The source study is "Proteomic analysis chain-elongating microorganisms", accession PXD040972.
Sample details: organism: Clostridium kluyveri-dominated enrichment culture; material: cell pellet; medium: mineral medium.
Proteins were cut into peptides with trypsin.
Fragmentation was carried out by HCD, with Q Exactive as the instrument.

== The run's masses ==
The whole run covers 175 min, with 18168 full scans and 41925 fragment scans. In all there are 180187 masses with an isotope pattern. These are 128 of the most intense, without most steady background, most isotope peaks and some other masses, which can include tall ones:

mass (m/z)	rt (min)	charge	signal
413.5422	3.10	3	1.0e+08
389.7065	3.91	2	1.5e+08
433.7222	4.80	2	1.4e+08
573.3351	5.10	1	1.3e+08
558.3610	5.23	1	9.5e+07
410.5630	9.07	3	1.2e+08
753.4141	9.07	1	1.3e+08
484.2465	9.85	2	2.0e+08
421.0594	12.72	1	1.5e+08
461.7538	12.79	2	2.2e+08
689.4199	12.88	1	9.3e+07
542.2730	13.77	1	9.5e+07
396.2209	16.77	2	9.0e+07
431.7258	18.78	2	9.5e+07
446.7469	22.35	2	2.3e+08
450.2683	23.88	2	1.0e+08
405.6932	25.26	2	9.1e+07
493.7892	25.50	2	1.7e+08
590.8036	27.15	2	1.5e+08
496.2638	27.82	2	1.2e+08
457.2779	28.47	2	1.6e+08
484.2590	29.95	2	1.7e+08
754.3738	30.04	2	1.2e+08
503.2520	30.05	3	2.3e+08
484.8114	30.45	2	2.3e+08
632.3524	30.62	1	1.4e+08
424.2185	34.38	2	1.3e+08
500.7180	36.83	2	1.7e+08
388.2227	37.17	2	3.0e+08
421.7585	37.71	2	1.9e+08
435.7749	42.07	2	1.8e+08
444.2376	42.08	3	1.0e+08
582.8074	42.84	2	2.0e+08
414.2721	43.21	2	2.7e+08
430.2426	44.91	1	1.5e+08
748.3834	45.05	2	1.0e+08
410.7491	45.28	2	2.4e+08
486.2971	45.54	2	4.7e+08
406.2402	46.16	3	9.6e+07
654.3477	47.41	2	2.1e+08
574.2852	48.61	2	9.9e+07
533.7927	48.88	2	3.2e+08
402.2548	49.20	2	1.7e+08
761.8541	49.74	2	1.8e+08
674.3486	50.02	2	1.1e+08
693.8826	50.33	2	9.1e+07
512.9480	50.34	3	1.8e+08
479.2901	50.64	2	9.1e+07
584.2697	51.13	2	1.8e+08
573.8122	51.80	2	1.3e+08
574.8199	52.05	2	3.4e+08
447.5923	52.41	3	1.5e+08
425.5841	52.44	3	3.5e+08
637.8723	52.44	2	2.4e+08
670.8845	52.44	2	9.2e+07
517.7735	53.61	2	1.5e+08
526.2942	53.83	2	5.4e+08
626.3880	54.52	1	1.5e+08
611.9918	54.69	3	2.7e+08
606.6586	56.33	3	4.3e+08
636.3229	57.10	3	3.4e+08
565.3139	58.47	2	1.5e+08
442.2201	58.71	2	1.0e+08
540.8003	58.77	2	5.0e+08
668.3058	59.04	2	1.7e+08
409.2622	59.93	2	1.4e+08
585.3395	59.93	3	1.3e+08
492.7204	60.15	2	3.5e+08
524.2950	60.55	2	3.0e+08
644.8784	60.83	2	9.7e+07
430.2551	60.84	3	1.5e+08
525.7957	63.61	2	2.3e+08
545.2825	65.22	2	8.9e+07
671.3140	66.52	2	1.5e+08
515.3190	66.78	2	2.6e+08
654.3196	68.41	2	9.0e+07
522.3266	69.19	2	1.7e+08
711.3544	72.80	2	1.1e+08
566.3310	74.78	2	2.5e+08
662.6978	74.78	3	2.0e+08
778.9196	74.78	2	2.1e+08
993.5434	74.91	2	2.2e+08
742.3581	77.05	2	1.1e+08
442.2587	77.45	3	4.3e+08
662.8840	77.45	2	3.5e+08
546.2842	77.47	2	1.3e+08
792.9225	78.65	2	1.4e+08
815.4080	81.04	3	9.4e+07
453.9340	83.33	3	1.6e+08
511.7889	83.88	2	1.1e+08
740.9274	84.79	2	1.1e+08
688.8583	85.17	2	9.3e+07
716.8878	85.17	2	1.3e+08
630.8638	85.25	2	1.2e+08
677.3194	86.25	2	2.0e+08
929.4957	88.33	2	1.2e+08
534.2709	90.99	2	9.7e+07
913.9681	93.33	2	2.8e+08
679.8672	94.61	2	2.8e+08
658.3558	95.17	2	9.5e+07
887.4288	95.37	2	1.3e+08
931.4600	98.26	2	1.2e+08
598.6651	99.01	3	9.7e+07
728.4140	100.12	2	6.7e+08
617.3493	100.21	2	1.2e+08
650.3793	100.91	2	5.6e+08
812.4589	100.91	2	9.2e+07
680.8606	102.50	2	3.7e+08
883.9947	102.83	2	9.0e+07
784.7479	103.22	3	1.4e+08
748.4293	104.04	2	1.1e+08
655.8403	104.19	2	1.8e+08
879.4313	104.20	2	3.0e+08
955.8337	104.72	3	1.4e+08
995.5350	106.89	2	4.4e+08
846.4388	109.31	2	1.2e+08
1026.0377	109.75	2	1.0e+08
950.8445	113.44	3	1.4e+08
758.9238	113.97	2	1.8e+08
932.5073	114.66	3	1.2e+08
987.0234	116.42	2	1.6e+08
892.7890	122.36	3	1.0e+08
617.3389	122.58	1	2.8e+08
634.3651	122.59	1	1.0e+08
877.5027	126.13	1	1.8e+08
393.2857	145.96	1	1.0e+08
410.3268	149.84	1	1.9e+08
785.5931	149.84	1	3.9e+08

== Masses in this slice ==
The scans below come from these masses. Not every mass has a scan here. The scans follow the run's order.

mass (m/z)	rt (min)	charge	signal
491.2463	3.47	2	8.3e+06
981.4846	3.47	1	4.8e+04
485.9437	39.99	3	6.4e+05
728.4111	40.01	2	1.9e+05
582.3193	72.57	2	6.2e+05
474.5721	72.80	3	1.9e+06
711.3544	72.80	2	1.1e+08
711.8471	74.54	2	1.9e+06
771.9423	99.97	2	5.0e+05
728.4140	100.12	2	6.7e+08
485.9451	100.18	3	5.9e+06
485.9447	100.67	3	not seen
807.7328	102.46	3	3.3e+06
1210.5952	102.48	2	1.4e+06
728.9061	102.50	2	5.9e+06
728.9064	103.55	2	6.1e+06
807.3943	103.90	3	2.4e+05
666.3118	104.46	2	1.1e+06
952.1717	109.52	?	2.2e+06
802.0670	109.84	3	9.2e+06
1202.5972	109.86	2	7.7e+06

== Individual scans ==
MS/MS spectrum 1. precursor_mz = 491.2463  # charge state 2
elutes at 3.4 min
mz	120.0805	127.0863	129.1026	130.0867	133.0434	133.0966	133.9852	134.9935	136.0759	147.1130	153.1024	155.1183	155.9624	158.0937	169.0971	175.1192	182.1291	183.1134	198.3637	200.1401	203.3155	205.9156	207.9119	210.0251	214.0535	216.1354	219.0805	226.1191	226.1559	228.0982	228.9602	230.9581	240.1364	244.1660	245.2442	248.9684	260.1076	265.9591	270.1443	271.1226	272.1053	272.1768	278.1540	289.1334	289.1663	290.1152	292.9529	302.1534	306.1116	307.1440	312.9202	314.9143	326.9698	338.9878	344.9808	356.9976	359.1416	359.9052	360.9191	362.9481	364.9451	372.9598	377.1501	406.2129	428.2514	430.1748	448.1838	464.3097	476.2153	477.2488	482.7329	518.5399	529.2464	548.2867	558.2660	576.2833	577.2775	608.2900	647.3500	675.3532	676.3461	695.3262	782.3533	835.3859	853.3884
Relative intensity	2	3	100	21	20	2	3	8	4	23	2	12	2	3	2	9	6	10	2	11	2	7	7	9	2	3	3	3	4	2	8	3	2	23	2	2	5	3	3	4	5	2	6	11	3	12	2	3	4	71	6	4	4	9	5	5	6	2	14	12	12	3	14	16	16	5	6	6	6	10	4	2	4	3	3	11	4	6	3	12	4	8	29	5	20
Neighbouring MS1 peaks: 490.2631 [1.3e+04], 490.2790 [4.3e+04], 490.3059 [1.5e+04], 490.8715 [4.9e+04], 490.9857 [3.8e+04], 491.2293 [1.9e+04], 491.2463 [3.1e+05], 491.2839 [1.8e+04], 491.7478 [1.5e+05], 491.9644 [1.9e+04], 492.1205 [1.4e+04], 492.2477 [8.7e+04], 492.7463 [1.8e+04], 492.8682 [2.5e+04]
Interpretation: KASSMAVC[+57.0215]K
Match confidence: 0.99
Peak identities: 129.10 y1-H2O, 130.09 y1-NH3, 133.04 imm C(cam), 147.11 y1, 182.13 b2-H2O, 183.11 b2-NH3, 200.14 b2, 270.14 b3-NH3, 289.13 y2-H2O, 290.12 y2-NH3, 302.15 internal-MAV, 306.11 internal-SSM, 307.14 y2, 377.15 internal-ASSM, 406.21 y3, 477.25 y4, 482.73 prec-NH3 2+, 548.29 a6, 558.27 b6-H2O, 576.28 b6, 608.29 y5, 675.35 b7, 695.33 y6, 782.35 y7, 835.39 b8, 853.39 y8

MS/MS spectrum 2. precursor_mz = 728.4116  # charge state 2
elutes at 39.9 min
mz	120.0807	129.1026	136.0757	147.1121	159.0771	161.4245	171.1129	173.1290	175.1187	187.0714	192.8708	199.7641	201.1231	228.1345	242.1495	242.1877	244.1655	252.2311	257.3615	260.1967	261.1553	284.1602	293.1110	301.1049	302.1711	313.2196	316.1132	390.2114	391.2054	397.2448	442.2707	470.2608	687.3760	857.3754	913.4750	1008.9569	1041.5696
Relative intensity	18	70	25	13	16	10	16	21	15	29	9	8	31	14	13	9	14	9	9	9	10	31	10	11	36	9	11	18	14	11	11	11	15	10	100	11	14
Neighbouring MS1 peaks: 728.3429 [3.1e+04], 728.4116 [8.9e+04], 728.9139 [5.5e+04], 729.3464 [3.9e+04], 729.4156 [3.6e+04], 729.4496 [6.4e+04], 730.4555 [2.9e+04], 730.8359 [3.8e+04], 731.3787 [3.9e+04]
Interpretation: SLTLKPEGTSPAVR
Match confidence: 0.99
Peak identities: 159.08 internal-GT, 171.11 internal-AV, 173.13 a2, 175.12 y1, 187.07 internal-EG, 201.12 b2, 242.19 internal-LK, 284.16 b3-H2O, 302.17 b3, 397.24 b4-H2O, 442.27 y4, 687.38 y7, 913.48 y9, 1041.57 y10

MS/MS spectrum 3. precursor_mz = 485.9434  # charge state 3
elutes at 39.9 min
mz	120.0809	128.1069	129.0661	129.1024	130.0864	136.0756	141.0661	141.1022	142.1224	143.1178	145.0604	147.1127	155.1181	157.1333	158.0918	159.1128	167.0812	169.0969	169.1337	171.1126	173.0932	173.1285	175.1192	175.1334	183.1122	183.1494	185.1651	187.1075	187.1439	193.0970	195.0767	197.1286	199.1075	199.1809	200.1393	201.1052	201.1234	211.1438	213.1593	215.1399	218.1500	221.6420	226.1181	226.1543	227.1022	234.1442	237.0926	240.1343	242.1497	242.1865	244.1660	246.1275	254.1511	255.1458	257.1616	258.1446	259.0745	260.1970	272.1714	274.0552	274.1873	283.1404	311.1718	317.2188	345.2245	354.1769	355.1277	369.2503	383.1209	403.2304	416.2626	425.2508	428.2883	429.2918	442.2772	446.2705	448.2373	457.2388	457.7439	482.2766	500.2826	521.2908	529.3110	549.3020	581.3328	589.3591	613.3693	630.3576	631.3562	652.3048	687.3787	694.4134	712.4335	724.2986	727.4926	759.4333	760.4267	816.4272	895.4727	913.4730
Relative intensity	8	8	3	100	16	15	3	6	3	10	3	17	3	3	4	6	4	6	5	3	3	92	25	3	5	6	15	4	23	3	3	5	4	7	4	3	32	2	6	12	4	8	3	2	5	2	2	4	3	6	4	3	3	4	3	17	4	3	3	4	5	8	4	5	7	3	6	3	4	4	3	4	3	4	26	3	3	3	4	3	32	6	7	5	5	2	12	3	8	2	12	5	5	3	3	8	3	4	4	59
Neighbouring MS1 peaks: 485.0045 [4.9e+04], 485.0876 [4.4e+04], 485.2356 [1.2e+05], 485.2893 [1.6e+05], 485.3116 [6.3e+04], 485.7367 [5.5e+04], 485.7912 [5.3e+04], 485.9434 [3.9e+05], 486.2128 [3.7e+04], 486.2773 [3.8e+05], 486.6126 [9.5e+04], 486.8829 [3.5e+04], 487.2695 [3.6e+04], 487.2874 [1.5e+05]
The same neutral mass as scan 2, in a different charge state and at about the same time. Shared peaks include that scan's b2, y1, y4, y7 and y9.
Interpretation: SLTLKPEGTSPAVR
Match confidence: 0.99
Peak identities: 158.09 y1-NH3, 173.13 a2, 175.12 y1, 183.11 b2-H2O, 201.12 b2, 221.64 y4 2+, 257.16 y2-NH3, 274.19 y2, 345.22 y3, 425.25 y4-NH3, 442.28 y4, 448.24 y9-H2O 2+, 457.24 y9 2+, 457.74 y9 2+ M+1, 521.29 y10 2+, 529.31 y5, 630.36 y6, 687.38 y7, 816.43 y8, 913.47 y9

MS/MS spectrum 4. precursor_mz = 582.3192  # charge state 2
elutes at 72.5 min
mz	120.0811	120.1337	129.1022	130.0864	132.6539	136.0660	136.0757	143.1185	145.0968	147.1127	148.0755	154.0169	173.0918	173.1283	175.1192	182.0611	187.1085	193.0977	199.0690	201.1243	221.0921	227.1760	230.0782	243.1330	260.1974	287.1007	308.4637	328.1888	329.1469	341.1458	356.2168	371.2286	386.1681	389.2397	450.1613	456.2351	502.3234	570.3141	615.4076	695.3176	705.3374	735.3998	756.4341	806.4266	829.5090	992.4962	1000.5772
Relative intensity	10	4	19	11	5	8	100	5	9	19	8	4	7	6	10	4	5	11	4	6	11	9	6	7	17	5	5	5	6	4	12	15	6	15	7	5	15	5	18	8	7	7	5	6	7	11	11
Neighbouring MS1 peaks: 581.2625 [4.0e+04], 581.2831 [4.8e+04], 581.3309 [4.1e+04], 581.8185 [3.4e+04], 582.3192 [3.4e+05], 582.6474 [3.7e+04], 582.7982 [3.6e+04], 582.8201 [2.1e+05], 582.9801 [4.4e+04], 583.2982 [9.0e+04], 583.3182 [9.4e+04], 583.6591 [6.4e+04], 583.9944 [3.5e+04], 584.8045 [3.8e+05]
Interpretation: YGNDVIIELK
Match confidence: 0.99
Peak identities: 129.10 y1-H2O, 130.09 y1-NH3, 136.08 imm Y, 147.11 y1, 193.10 a2, 221.09 b2, 227.18 internal-II, 230.08 internal-ND, 243.13 internal-IE, 260.20 y2, 287.10 internal-GND, 328.19 internal-DVI, 329.15 internal-NDV, 356.22 internal-IIE, 371.23 y3-H2O, 386.17 internal-GNDV, 389.24 y3, 450.16 b4, 502.32 y4, 615.41 y5, 829.51 y7

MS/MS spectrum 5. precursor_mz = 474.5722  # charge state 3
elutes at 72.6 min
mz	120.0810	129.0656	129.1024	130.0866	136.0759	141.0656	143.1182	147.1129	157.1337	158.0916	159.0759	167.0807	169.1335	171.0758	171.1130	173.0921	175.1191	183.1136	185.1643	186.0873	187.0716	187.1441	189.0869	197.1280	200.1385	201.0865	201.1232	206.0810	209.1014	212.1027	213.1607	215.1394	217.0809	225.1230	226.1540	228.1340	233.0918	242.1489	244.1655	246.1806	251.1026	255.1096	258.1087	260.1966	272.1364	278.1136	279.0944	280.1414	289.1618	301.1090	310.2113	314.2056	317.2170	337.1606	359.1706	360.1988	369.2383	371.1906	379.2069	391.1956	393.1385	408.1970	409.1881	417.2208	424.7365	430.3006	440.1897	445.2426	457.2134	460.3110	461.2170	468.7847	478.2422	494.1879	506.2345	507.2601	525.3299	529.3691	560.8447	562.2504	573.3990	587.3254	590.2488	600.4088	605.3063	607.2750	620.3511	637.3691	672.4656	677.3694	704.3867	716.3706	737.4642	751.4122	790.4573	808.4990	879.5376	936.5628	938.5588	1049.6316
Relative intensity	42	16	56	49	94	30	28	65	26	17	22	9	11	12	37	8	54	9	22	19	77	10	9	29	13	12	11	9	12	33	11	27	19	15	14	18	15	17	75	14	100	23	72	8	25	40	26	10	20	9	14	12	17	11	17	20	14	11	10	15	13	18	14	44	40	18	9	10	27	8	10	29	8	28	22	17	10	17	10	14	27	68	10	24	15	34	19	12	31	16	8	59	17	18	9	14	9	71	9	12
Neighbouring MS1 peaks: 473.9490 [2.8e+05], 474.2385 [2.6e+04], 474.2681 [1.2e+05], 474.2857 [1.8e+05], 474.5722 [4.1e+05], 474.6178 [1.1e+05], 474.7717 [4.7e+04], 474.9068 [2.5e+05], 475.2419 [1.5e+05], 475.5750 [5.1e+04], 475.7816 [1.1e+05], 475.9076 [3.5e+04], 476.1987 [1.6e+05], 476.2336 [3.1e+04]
Interpretation: TDYNLVELGGANR
Match confidence: 0.99
Peak identities: 136.08 imm Y, 158.09 y1-NH3, 175.12 y1, 186.09 internal-GGA, 189.09 a2, 217.08 b2, 228.13 internal-LGG, 272.14 y2-NH3, 289.16 y2, 360.20 y3, 391.20 internal-YNL, 393.14 internal-DYN, 417.22 y4, 457.21 y5-NH3, 494.19 b4, 587.33 y6, 590.25 b5-NH3, 607.28 b5, 716.37 y7

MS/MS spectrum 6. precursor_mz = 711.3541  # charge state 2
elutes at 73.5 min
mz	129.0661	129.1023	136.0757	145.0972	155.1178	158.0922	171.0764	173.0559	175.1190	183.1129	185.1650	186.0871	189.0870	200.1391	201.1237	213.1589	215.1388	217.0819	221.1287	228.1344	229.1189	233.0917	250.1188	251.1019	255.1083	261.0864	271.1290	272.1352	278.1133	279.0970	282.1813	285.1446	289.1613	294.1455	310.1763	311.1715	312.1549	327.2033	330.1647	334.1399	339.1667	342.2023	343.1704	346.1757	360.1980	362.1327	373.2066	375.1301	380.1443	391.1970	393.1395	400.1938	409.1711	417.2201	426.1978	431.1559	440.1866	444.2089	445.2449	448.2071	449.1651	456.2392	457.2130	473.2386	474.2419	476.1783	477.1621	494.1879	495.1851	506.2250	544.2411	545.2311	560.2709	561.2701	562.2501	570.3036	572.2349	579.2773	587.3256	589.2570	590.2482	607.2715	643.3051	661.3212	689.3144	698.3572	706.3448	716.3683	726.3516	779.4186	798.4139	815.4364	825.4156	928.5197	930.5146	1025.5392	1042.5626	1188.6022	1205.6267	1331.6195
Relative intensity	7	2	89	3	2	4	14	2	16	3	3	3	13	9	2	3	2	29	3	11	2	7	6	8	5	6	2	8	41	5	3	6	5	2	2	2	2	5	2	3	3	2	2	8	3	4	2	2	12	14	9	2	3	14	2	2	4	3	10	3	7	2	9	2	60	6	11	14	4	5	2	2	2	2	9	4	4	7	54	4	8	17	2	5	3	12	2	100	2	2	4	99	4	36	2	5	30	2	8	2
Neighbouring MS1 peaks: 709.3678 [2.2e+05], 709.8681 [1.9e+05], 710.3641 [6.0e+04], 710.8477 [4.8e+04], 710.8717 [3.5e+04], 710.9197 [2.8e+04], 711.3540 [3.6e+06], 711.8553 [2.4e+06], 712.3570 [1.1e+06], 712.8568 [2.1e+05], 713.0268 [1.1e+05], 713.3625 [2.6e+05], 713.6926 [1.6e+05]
The same neutral mass as scan 5, at another charge. The peaks in common include that scan's b4, b5, y1, y2, y3, y4, y6 and y7.
Interpretation: TDYNLVELGGANR
Match confidence: 0.99
Peak identities: 129.07 internal-GA, 136.08 imm Y, 158.09 y1-NH3, 175.12 y1, 185.17 internal-LV-CO, 186.09 internal-AN, 189.09 a2, 200.14 internal-NL-CO, 201.12 internal-VE-CO, 213.16 internal-LV, 217.08 b2, 228.13 internal-NL, 229.12 internal-VE, 250.12 internal-YN-CO, 251.10 internal-DY-CO, 272.14 y2-NH3, 278.11 internal-YN, 279.10 internal-DY, 289.16 y2, 327.20 internal-NLV, 342.20 internal-LVE, 343.17 y3-NH3, 360.20 y3, 362.13 b3-H2O, 380.14 b3, 391.20 internal-YNL, 393.14 internal-DYN, 400.19 y4-NH3, 417.22 y4, 457.21 y5-NH3, 474.24 y5, 476.18 b4-H2O, 477.16 b4-NH3, 494.19 b4, 506.23 internal-DYNL, 570.30 y6-NH3, 579.28 a5, 587.33 y6, 589.26 b5-H2O, 590.25 b5-NH3, 607.27 b5, 689.31 b6-NH3, 698.36 y7-H2O, 706.34 b6, 716.37 y7, 798.41 y8-NH3, 815.44 y8, 928.52 y9, 1025.54 y10-NH3, 1042.56 y10, 1188.60 y11-NH3, 1205.63 y11

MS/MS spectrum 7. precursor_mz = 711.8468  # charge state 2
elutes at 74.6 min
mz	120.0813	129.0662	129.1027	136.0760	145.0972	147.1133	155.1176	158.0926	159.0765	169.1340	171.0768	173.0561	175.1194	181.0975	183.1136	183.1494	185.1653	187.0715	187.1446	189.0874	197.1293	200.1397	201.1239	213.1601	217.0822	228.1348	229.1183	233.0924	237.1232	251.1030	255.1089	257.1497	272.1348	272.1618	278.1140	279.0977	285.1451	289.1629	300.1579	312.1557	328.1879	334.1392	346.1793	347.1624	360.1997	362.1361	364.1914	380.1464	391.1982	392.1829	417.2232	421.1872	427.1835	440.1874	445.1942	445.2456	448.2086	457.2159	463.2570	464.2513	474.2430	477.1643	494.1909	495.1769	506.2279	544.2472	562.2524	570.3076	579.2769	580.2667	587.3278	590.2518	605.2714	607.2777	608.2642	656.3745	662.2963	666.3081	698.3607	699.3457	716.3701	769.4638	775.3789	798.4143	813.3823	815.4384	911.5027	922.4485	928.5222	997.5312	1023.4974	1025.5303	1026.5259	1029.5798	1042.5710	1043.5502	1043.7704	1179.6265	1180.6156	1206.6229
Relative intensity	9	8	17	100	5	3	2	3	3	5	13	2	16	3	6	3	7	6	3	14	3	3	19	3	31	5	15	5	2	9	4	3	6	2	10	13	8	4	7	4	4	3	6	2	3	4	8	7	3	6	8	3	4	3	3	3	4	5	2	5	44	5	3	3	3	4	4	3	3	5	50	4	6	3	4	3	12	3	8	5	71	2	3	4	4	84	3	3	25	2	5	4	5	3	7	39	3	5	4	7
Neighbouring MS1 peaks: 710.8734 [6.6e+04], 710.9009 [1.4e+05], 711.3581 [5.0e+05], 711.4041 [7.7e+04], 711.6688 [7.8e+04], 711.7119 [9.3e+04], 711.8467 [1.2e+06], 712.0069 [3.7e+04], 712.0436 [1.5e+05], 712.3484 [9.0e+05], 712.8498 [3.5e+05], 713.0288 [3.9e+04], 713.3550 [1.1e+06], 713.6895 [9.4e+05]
Against scan 5, this peptide measures about 0.98 Da heavier. The peaks in common include scan 5's b2, y1, y2, y3, y4, y6 and y7. Shifted by that mass: that scan's b4 to 495.18, b5 to 608.26.
Interpretation: TDYN[+0.9840]LVELGGANR
Match confidence: 0.99
Peak identities: 129.07 internal-GA, 136.08 imm Y, 158.09 y1-NH3, 175.12 y1, 185.17 internal-LV-CO, 189.09 a2, 201.12 internal-N[+0.9840]L-CO, 213.16 internal-LV, 217.08 b2, 228.13 internal-LGG, 229.12 internal-N[+0.9840]L, 251.10 internal-DY-CO, 272.13 y2-NH3, 279.10 internal-DY, 289.16 y2, 300.16 internal-ELG, 328.19 internal-N[+0.9840]LV, 360.20 y3, 362.14 b3-H2O, 380.15 b3, 392.18 internal-YN[+0.9840]L, 417.22 y4, 457.22 y5-NH3, 474.24 y5, 477.16 b4-H2O, 495.18 b4, 580.27 a5, 587.33 y6, 590.25 b5-H2O, 608.26 b5, 698.36 y7-H2O, 699.35 y7-NH3, 716.37 y7, 798.41 y8-NH3, 815.44 y8, 911.50 y9-NH3, 928.52 y9, 1026.53 y10-NH3, 1043.55 y10, 1206.62 y11

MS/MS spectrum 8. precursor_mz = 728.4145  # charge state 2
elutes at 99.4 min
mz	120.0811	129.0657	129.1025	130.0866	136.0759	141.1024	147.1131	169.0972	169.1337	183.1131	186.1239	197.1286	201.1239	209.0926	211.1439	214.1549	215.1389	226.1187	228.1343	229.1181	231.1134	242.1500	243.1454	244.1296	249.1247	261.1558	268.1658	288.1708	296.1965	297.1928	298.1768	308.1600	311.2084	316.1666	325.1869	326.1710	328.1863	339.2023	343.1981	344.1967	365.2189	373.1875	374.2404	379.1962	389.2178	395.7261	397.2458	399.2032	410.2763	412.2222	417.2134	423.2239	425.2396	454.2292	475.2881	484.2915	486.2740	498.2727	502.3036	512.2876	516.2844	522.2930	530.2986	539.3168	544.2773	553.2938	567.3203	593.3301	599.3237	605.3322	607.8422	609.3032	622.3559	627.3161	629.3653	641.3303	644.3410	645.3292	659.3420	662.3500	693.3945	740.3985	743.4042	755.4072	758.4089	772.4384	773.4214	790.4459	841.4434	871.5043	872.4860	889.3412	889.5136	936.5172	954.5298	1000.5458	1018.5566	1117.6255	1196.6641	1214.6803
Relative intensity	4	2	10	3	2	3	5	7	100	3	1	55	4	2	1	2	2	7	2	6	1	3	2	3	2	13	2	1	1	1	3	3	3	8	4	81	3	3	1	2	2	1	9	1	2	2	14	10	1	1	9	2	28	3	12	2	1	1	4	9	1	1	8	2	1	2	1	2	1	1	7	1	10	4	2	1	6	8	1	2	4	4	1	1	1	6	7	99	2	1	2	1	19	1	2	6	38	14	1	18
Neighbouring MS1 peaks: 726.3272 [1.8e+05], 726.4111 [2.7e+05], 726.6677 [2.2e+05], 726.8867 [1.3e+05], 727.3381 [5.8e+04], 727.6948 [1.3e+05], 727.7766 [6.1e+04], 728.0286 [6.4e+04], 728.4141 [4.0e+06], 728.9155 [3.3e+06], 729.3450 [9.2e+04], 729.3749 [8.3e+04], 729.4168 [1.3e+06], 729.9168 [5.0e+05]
Interpretation: AGIPVEVPAFTLNK
Match confidence: 0.99
Peak identities: 120.08 imm F, 129.07 b2, 129.10 y1-H2O, 130.09 y1-NH3, 147.11 y1, 214.15 a3, 242.15 b3, 243.15 y2-H2O, 244.13 y2-NH3, 261.16 y2, 268.17 internal-GIP, 308.16 internal-PVE-H2O, 311.21 a4, 316.17 internal-PAF, 326.17 internal-PVE, 328.19 internal-VEV, 339.20 b4, 374.24 y3, 395.73 y7 2+, 417.21 internal-PAFT, 425.24 internal-PVEV, 475.29 y4, 522.29 internal-PVEVP, 530.30 internal-PAFTL, 593.33 internal-PVEVPA, 599.32 y11-NH3 2+, 605.33 y5-NH3, 607.84 y11 2+, 622.36 y5, 644.34 internal-PAFTLN, 693.39 y6, 772.44 y7-H2O, 773.42 y7-NH3, 790.45 y7, 871.50 y8-H2O, 872.49 y8-NH3, 889.51 y8, 1000.55 y9-H2O, 1018.56 y9, 1117.63 y10, 1196.66 y11-H2O, 1214.68 y11

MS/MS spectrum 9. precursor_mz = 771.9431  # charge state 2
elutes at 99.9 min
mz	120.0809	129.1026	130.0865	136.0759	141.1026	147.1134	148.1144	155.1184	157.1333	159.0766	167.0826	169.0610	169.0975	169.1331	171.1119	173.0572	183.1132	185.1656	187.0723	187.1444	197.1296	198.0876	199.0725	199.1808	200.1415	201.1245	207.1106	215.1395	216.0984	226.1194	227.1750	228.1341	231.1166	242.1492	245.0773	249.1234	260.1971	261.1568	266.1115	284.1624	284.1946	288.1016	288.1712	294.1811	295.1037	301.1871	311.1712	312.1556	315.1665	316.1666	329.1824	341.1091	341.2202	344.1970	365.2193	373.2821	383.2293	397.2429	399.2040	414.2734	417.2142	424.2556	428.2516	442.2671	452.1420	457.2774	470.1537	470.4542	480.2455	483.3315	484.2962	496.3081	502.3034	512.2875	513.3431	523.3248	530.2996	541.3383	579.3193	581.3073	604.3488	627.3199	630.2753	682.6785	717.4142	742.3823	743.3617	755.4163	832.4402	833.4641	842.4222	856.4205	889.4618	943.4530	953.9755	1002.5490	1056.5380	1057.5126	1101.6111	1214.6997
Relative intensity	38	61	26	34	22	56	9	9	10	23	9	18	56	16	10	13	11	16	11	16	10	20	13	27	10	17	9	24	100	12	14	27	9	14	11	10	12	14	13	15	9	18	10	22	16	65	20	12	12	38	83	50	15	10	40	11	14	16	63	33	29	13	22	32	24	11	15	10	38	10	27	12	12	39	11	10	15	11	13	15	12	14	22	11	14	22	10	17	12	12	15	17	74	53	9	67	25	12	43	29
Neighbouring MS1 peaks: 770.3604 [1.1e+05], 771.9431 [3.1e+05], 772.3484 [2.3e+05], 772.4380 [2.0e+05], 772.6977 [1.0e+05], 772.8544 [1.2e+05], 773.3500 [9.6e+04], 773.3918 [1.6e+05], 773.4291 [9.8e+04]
Interpretation: TGGLIVLGDSEQILK
Match confidence: 0.99
Peak identities: 129.10 y1-H2O, 130.09 y1-NH3, 147.11 y1, 159.08 b2, 198.09 b3-H2O, 216.10 b3, 228.13 internal-GGL, 260.20 y2, 284.19 internal-GLI, 301.19 a4, 311.17 b4-H2O, 329.18 b4, 341.22 internal-GGLI, 373.28 y3, 414.27 a5, 424.26 b5-H2O, 442.27 b5, 483.33 y4-H2O, 513.34 a6, 523.32 b6-H2O, 541.34 b6, 717.41 y6, 832.44 y7, 889.46 y8, 1002.55 y9, 1101.61 y10, 1214.70 y11

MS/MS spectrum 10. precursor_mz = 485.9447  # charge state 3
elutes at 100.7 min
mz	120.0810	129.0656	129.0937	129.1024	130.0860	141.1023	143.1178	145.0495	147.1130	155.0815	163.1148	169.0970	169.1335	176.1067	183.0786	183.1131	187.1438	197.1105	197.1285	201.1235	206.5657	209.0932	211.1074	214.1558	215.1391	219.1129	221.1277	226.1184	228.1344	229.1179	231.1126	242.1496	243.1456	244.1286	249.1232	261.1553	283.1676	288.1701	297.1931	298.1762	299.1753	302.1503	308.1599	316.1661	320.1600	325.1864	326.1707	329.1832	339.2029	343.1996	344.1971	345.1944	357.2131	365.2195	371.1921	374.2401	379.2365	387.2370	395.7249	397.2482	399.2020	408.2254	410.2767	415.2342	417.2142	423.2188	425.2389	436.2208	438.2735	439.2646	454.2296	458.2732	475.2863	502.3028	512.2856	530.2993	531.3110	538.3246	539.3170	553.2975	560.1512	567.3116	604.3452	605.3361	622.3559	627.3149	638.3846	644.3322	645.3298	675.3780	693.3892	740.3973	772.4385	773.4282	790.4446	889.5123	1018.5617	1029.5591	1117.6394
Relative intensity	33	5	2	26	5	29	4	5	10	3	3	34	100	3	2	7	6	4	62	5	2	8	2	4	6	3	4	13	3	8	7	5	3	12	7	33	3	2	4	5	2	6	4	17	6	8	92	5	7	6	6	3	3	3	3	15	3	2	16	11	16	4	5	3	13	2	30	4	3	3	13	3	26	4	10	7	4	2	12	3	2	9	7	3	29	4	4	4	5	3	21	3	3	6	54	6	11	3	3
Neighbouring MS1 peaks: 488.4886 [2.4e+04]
Same neutral mass as scan 8, in a different charge state. Recurring here: scan 8's y4, y5, y6, y7, y7 2+, y8, y9 and y10.
Interpretation: AGIPVEVPAFTLNK
Match confidence: 0.99
Peak identities: 120.08 imm F, 129.07 b2, 129.10 y1-H2O, 130.09 y1-NH3, 147.11 y1, 214.16 a3, 242.15 b3, 243.15 y2-H2O, 244.13 y2-NH3, 261.16 y2, 302.15 internal-AFT-H2O, 308.16 internal-PVE-H2O, 316.17 internal-PAF, 320.16 internal-AFT, 326.17 internal-PVE, 329.18 internal-TLN, 339.20 b4, 357.21 y3-NH3, 374.24 y3, 395.72 y7 2+, 410.28 a5, 415.23 internal-VPAF, 417.21 internal-PAFT, 425.24 internal-PVEV, 438.27 b5, 475.29 y4, 530.30 internal-PAFTL, 539.32 a6, 567.31 b6, 604.35 y5-H2O, 605.34 y5-NH3, 622.36 y5, 675.38 y6-H2O, 693.39 y6, 772.44 y7-H2O, 773.43 y7-NH3, 790.44 y7, 889.51 y8, 1018.56 y9, 1117.64 y10

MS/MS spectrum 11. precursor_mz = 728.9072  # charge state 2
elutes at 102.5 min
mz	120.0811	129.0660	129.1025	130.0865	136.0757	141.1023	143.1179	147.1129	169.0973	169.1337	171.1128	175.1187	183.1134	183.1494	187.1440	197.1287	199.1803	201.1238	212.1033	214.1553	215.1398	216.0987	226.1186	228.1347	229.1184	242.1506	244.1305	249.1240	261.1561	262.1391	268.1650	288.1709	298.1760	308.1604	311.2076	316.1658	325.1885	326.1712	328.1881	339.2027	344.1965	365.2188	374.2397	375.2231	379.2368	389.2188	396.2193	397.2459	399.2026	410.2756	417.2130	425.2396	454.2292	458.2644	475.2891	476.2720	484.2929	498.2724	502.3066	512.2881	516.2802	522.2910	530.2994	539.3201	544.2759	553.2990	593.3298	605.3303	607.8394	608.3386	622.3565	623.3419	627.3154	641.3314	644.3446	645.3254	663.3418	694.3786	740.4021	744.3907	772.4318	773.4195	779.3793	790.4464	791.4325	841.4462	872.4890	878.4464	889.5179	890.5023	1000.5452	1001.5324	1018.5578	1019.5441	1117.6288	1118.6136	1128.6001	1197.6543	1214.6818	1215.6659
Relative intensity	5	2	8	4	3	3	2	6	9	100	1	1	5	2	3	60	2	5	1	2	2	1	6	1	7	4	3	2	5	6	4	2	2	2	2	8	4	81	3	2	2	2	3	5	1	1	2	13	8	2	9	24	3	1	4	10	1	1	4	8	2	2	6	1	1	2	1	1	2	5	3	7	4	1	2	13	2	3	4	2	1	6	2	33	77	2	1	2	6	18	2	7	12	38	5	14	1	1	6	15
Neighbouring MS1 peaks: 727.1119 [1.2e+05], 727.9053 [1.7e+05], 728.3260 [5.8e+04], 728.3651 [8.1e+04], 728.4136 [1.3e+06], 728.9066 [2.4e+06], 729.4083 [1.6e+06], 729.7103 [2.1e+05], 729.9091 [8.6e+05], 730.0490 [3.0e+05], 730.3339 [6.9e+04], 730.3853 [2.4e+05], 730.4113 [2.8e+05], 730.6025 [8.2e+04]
Relative to scan 8, this peptide measures about 0.99 Da heavier. Shared peaks include scan 8's b2, b3, b4 and y1. Shifted by that mass: that scan's y2 to 262.14, y3 to 375.22, y4 to 476.27, y5 to 623.34, y6 to 694.38.
Interpretation: AGIPVEVPAFTLN[+0.9840]K
Match confidence: 0.95
Peak identities: 120.08 imm F, 129.07 b2, 129.10 y1-H2O, 130.09 y1-NH3, 147.11 y1, 214.16 a3, 242.15 b3, 244.13 y2-H2O, 262.14 y2, 268.17 internal-GIP, 308.16 internal-PVE-H2O, 311.21 a4, 316.17 internal-PAF, 326.17 internal-PVE, 328.19 internal-VEV, 339.20 b4, 375.22 y3, 396.22 y7 2+, 417.21 internal-PAFT, 425.24 internal-PVEV, 458.26 y4-H2O, 476.27 y4, 522.29 internal-PVEVP, 530.30 internal-PAFTL, 593.33 internal-PVEVPA, 605.33 y5-H2O, 608.34 y11 2+, 623.34 y5, 645.33 internal-PAFTLN[+0.9840], 694.38 y6, 773.42 y7-H2O, 791.43 y7, 872.49 y8-H2O, 890.50 y8, 1001.53 y9-H2O, 1019.54 y9, 1118.61 y10, 1197.65 y11-H2O, 1215.67 y11

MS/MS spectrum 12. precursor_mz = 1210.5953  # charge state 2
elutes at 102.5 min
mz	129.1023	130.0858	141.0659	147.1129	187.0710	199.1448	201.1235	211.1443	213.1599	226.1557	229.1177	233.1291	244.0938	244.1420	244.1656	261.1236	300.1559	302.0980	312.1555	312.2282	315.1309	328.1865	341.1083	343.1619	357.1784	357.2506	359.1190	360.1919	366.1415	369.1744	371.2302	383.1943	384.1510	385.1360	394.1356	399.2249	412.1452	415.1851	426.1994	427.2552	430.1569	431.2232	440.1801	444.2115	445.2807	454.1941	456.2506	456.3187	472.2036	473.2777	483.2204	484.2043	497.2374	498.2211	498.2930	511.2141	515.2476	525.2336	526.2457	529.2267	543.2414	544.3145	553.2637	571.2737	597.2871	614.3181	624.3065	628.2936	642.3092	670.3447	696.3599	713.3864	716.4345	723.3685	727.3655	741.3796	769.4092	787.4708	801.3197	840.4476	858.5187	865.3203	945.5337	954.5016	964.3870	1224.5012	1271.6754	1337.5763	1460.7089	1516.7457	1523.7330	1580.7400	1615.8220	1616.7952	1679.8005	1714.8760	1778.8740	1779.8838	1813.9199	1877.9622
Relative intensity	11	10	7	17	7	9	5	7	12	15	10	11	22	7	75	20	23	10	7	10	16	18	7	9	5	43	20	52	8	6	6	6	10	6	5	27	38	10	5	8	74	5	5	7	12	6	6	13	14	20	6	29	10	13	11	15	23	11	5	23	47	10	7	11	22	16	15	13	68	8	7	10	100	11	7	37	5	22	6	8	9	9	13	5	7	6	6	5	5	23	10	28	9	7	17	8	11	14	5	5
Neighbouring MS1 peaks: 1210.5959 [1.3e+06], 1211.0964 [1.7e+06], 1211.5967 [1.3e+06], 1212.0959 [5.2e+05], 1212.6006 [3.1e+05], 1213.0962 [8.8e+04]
Interpretation: AGDADIVVVGGMENM[+15.9949]SAAPYVLPK
Match confidence: 0.50
Alternatives: AGDADIVVVGGM[+15.9949]ENMSAAPYVLPK 0.45
Peak identities (first sequence): 129.10 y1-H2O, 130.09 y1-NH3, 147.11 y1, 187.07 internal-DA, 199.14 internal-VV, 201.12 internal-DI-CO, 211.14 internal-LP, 213.16 internal-IV, 226.16 y2-H2O, 229.12 internal-DI, 233.13 internal-PY-CO, 244.09 b3, 244.17 y2, 261.12 internal-PY, 300.16 internal-ADI, 302.10 internal-DAD, 312.23 internal-IVV, 315.13 b4, 328.19 internal-DIV, 357.25 y3, 359.12 internal-GDAD, 360.19 internal-PYV, 399.22 internal-ADIV, 412.15 b5-H2O, 415.19 internal-DADI, 427.26 internal-DIVV, 430.16 b5, 456.32 y4, 473.28 internal-PYVL, 515.25 a6, 525.23 b6-H2O, 543.24 b6, 614.32 a7, 624.31 b7-H2O, 642.31 b7, 713.39 a8, 716.43 y6, 723.37 b8-H2O, 741.38 b8, 787.47 y7, 840.45 b9, 858.52 y8, 945.53 y9, 954.50 b11, 1516.75 y15-CH4SO, 1523.73 y14, 1580.74 y15, 1615.82 y16-CH4SO, 1679.80 y16, 1714.88 y17-CH4SO, 1778.87 y17, 1779.88 y17 M+1, 1877.96 y18

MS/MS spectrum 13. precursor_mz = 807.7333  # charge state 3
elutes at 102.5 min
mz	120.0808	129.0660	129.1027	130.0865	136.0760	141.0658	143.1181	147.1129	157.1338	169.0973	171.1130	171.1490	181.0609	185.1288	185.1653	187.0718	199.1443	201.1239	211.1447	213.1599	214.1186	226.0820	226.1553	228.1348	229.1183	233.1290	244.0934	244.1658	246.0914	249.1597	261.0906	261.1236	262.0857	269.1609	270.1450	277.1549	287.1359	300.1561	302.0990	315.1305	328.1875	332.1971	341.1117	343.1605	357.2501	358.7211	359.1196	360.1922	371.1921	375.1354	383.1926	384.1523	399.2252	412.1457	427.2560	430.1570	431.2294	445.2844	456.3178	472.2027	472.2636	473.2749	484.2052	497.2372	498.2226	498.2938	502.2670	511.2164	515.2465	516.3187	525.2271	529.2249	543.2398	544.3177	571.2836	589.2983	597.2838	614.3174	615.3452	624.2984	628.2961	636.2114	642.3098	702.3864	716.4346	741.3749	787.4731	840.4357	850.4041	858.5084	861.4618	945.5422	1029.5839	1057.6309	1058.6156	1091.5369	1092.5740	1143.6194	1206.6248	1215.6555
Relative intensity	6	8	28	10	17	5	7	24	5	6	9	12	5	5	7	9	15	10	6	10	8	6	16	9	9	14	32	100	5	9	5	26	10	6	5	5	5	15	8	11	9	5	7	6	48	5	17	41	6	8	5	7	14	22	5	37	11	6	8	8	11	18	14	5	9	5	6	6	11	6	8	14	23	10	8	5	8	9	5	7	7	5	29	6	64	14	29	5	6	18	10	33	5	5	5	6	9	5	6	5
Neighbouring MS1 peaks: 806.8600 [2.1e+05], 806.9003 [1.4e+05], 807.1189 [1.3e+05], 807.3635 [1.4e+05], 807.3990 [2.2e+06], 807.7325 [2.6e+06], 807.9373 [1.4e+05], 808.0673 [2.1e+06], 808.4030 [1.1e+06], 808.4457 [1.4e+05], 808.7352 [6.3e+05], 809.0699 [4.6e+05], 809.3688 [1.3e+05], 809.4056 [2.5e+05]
Interpretation: AGDADIVVVGGMENM[+15.9949]SAAPYVLPK picked at isotope +1
Match confidence: 0.95
Peak identities: 129.07 b2, 129.10 y1-H2O, 130.09 y1-NH3, 136.08 imm Y, 147.11 y1, 169.10 internal-AP, 171.15 internal-VV-CO, 185.17 internal-IV-CO, 187.07 internal-DA, 199.14 internal-VV, 201.12 internal-DI-CO, 211.14 internal-LP, 213.16 internal-IV, 214.12 internal-VGG, 226.08 b3-H2O, 226.16 y2-H2O, 229.12 internal-DI, 233.13 internal-PY-CO, 244.09 b3, 244.17 y2, 246.09 internal-GGM, 261.09 internal-ME, 261.12 internal-PY, 262.09 internal-NM[+15.9949], 287.14 a4, 300.16 internal-ADI, 302.10 internal-DAD, 315.13 b4, 328.19 internal-DIV, 357.25 y3, 358.72 y6 2+, 359.12 internal-GDAD, 360.19 internal-PYV, 375.14 internal-MEN, 399.23 internal-ADIV, 412.15 b5-H2O, 427.26 internal-DIVV, 430.16 b5, 431.23 internal-APYV, 456.32 y4, 473.27 y9 2+, 515.25 a6, 525.23 b6-H2O, 543.24 b6, 614.32 a7, 624.30 b7-H2O, 642.31 b7, 716.43 y6, 741.37 b8, 787.47 y7, 858.51 y8, 945.54 y9, 1092.57 y10, 1206.62 y11

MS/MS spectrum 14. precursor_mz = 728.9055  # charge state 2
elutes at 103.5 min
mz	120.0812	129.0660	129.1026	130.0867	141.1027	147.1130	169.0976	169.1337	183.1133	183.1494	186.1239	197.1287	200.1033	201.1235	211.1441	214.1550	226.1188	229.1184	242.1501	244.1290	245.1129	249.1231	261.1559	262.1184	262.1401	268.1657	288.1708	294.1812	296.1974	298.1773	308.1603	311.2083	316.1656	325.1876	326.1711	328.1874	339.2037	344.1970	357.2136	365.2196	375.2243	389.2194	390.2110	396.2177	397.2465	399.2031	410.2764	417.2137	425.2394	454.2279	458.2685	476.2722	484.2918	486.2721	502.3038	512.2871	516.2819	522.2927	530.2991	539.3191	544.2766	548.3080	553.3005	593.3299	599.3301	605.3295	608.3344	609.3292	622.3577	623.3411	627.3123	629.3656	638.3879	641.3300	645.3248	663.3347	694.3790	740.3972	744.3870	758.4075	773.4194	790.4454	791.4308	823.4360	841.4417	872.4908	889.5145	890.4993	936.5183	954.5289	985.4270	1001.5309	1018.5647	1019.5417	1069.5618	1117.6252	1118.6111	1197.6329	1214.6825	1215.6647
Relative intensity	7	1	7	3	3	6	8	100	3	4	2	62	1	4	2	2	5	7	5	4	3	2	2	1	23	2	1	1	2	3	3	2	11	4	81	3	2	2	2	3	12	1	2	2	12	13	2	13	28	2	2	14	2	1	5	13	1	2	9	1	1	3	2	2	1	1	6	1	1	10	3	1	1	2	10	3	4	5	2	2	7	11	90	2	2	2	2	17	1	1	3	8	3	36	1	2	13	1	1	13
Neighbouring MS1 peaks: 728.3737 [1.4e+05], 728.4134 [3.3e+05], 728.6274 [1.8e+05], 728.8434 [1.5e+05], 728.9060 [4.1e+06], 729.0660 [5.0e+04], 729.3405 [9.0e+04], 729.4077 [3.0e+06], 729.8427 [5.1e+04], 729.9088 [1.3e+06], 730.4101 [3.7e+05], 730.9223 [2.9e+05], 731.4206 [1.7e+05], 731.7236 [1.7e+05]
The same precursor as scan 11. The peaks in common include scan 11's y6, y7, y7 2+, y8, y9, y10, y11 and y11 2+.
Interpretation: AGIPVEVPAFTLN[+0.9840]K
Match confidence: 0.99
Peak identities: 120.08 imm F, 129.07 b2, 129.10 y1-H2O, 130.09 y1-NH3, 147.11 y1, 214.16 a3, 242.15 b3, 244.13 y2-H2O, 245.11 y2-NH3, 262.14 y2, 268.17 internal-GIP, 308.16 internal-PVE-H2O, 311.21 a4, 316.17 internal-PAF, 326.17 internal-PVE, 328.19 internal-VEV, 339.20 b4, 357.21 y3-H2O, 375.22 y3, 396.22 y7 2+, 417.21 internal-PAFT, 425.24 internal-PVEV, 476.27 y4, 522.29 internal-PVEVP, 530.30 internal-PAFTL, 593.33 internal-PVEVPA, 599.33 y11-H2O 2+, 605.33 y5-H2O, 608.33 y11 2+, 623.34 y5, 645.32 internal-PAFTLN[+0.9840], 694.38 y6, 773.42 y7-H2O, 791.43 y7, 872.49 y8-H2O, 890.50 y8, 1001.53 y9-H2O, 1019.54 y9, 1118.61 y10, 1215.66 y11

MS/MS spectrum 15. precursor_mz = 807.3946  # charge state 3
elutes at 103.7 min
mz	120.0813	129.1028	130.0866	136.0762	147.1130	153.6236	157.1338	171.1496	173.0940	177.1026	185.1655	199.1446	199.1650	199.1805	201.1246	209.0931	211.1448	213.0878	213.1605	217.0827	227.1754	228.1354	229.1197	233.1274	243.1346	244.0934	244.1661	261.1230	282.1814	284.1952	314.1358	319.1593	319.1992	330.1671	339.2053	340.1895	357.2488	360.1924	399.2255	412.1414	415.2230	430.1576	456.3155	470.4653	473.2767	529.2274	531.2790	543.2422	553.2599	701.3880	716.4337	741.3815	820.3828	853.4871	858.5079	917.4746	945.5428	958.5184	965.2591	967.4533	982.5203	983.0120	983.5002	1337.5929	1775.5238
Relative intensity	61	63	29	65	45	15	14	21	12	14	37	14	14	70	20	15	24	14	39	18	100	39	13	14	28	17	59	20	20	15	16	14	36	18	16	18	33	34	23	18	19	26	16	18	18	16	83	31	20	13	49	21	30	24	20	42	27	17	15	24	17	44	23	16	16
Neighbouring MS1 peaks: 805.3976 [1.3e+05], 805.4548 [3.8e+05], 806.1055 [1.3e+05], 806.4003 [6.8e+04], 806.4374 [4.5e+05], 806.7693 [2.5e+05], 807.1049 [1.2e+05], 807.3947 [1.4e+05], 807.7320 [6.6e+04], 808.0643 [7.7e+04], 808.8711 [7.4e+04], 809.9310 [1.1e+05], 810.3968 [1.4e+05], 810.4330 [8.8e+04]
Interpretation: AGDADIVVVGGMENM[+15.9949]SAAPYVLPK
Match confidence: 0.55
Alternatives: AGDADIVVVGGM[+15.9949]ENMSAAPYVLPK 0.35
Peak identities (first sequence): 129.10 y1-H2O, 130.09 y1-NH3, 136.08 imm Y, 147.11 y1, 244.09 b3, 244.17 y2, 357.25 y3, 360.19 internal-PYV, 399.23 internal-ADIV, 430.16 b5, 456.32 y4, 473.28 y9 2+, 543.24 b6, 716.43 y6, 741.38 b8, 858.51 y8, 945.54 y9

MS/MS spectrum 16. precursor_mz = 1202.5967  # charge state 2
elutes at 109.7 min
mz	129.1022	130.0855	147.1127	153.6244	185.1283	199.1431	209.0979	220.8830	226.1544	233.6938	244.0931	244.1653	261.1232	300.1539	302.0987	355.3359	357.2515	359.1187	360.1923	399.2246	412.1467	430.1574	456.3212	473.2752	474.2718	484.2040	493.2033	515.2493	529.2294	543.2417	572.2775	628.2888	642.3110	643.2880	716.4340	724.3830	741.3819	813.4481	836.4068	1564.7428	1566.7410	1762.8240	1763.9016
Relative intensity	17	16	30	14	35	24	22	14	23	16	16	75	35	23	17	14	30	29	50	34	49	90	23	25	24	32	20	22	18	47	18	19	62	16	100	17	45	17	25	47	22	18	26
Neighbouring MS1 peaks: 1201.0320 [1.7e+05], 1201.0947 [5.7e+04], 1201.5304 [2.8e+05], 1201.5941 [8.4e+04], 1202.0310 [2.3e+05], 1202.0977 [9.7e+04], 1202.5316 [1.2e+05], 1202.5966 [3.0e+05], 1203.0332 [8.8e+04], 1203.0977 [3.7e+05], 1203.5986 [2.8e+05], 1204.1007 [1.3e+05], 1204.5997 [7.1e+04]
Interpretation: AGDADIVVVGGMENMSAAPYVLPK
Match confidence: 0.90
Peak identities: 129.10 y1-H2O, 130.09 y1-NH3, 147.11 y1, 199.14 internal-VV, 226.15 y2-H2O, 244.09 b3, 244.17 y2, 261.12 internal-PY, 300.15 internal-ADI, 302.10 internal-DAD, 357.25 y3, 359.12 internal-GDAD, 360.19 internal-PYV, 399.22 internal-ADIV, 412.15 b5-H2O, 430.16 b5, 456.32 y4, 473.28 internal-PYVL, 515.25 a6, 543.24 b6, 642.31 b7, 716.43 y6, 741.38 b8, 1564.74 y15

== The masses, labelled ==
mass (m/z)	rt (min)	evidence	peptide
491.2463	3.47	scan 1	KASSMAVC[+57.0215]K
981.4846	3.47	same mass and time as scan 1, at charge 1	KASSMAVC[+57.0215]K
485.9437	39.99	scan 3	SLTLKPEGTSPAVR
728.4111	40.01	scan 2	SLTLKPEGTSPAVR
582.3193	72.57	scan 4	YGNDVIIELK
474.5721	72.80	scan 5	TDYNLVELGGANR
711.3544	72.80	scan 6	TDYNLVELGGANR
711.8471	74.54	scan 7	TDYN[+0.9840]LVELGGANR
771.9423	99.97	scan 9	TGGLIVLGDSEQILK
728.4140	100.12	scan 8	AGIPVEVPAFTLNK
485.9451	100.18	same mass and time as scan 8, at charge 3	AGIPVEVPAFTLNK
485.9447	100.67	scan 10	AGIPVEVPAFTLNK
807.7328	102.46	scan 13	AGDADIVVVGGMENM[+15.9949]SAAPYVLPK picked at isotope +1
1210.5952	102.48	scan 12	AGDADIVVVGGMENM[+15.9949]SAAPYVLPK (site uncertain)
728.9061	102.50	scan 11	AGIPVEVPAFTLN[+0.9840]K
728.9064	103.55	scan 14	AGIPVEVPAFTLN[+0.9840]K
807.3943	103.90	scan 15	AGDADIVVVGGMENM[+15.9949]SAAPYVLPK (site uncertain)
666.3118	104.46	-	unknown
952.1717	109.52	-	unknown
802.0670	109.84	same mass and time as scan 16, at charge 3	AGDADIVVVGGMENMSAAPYVLPK
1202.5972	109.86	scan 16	AGDADIVVVGGMENMSAAPYVLPK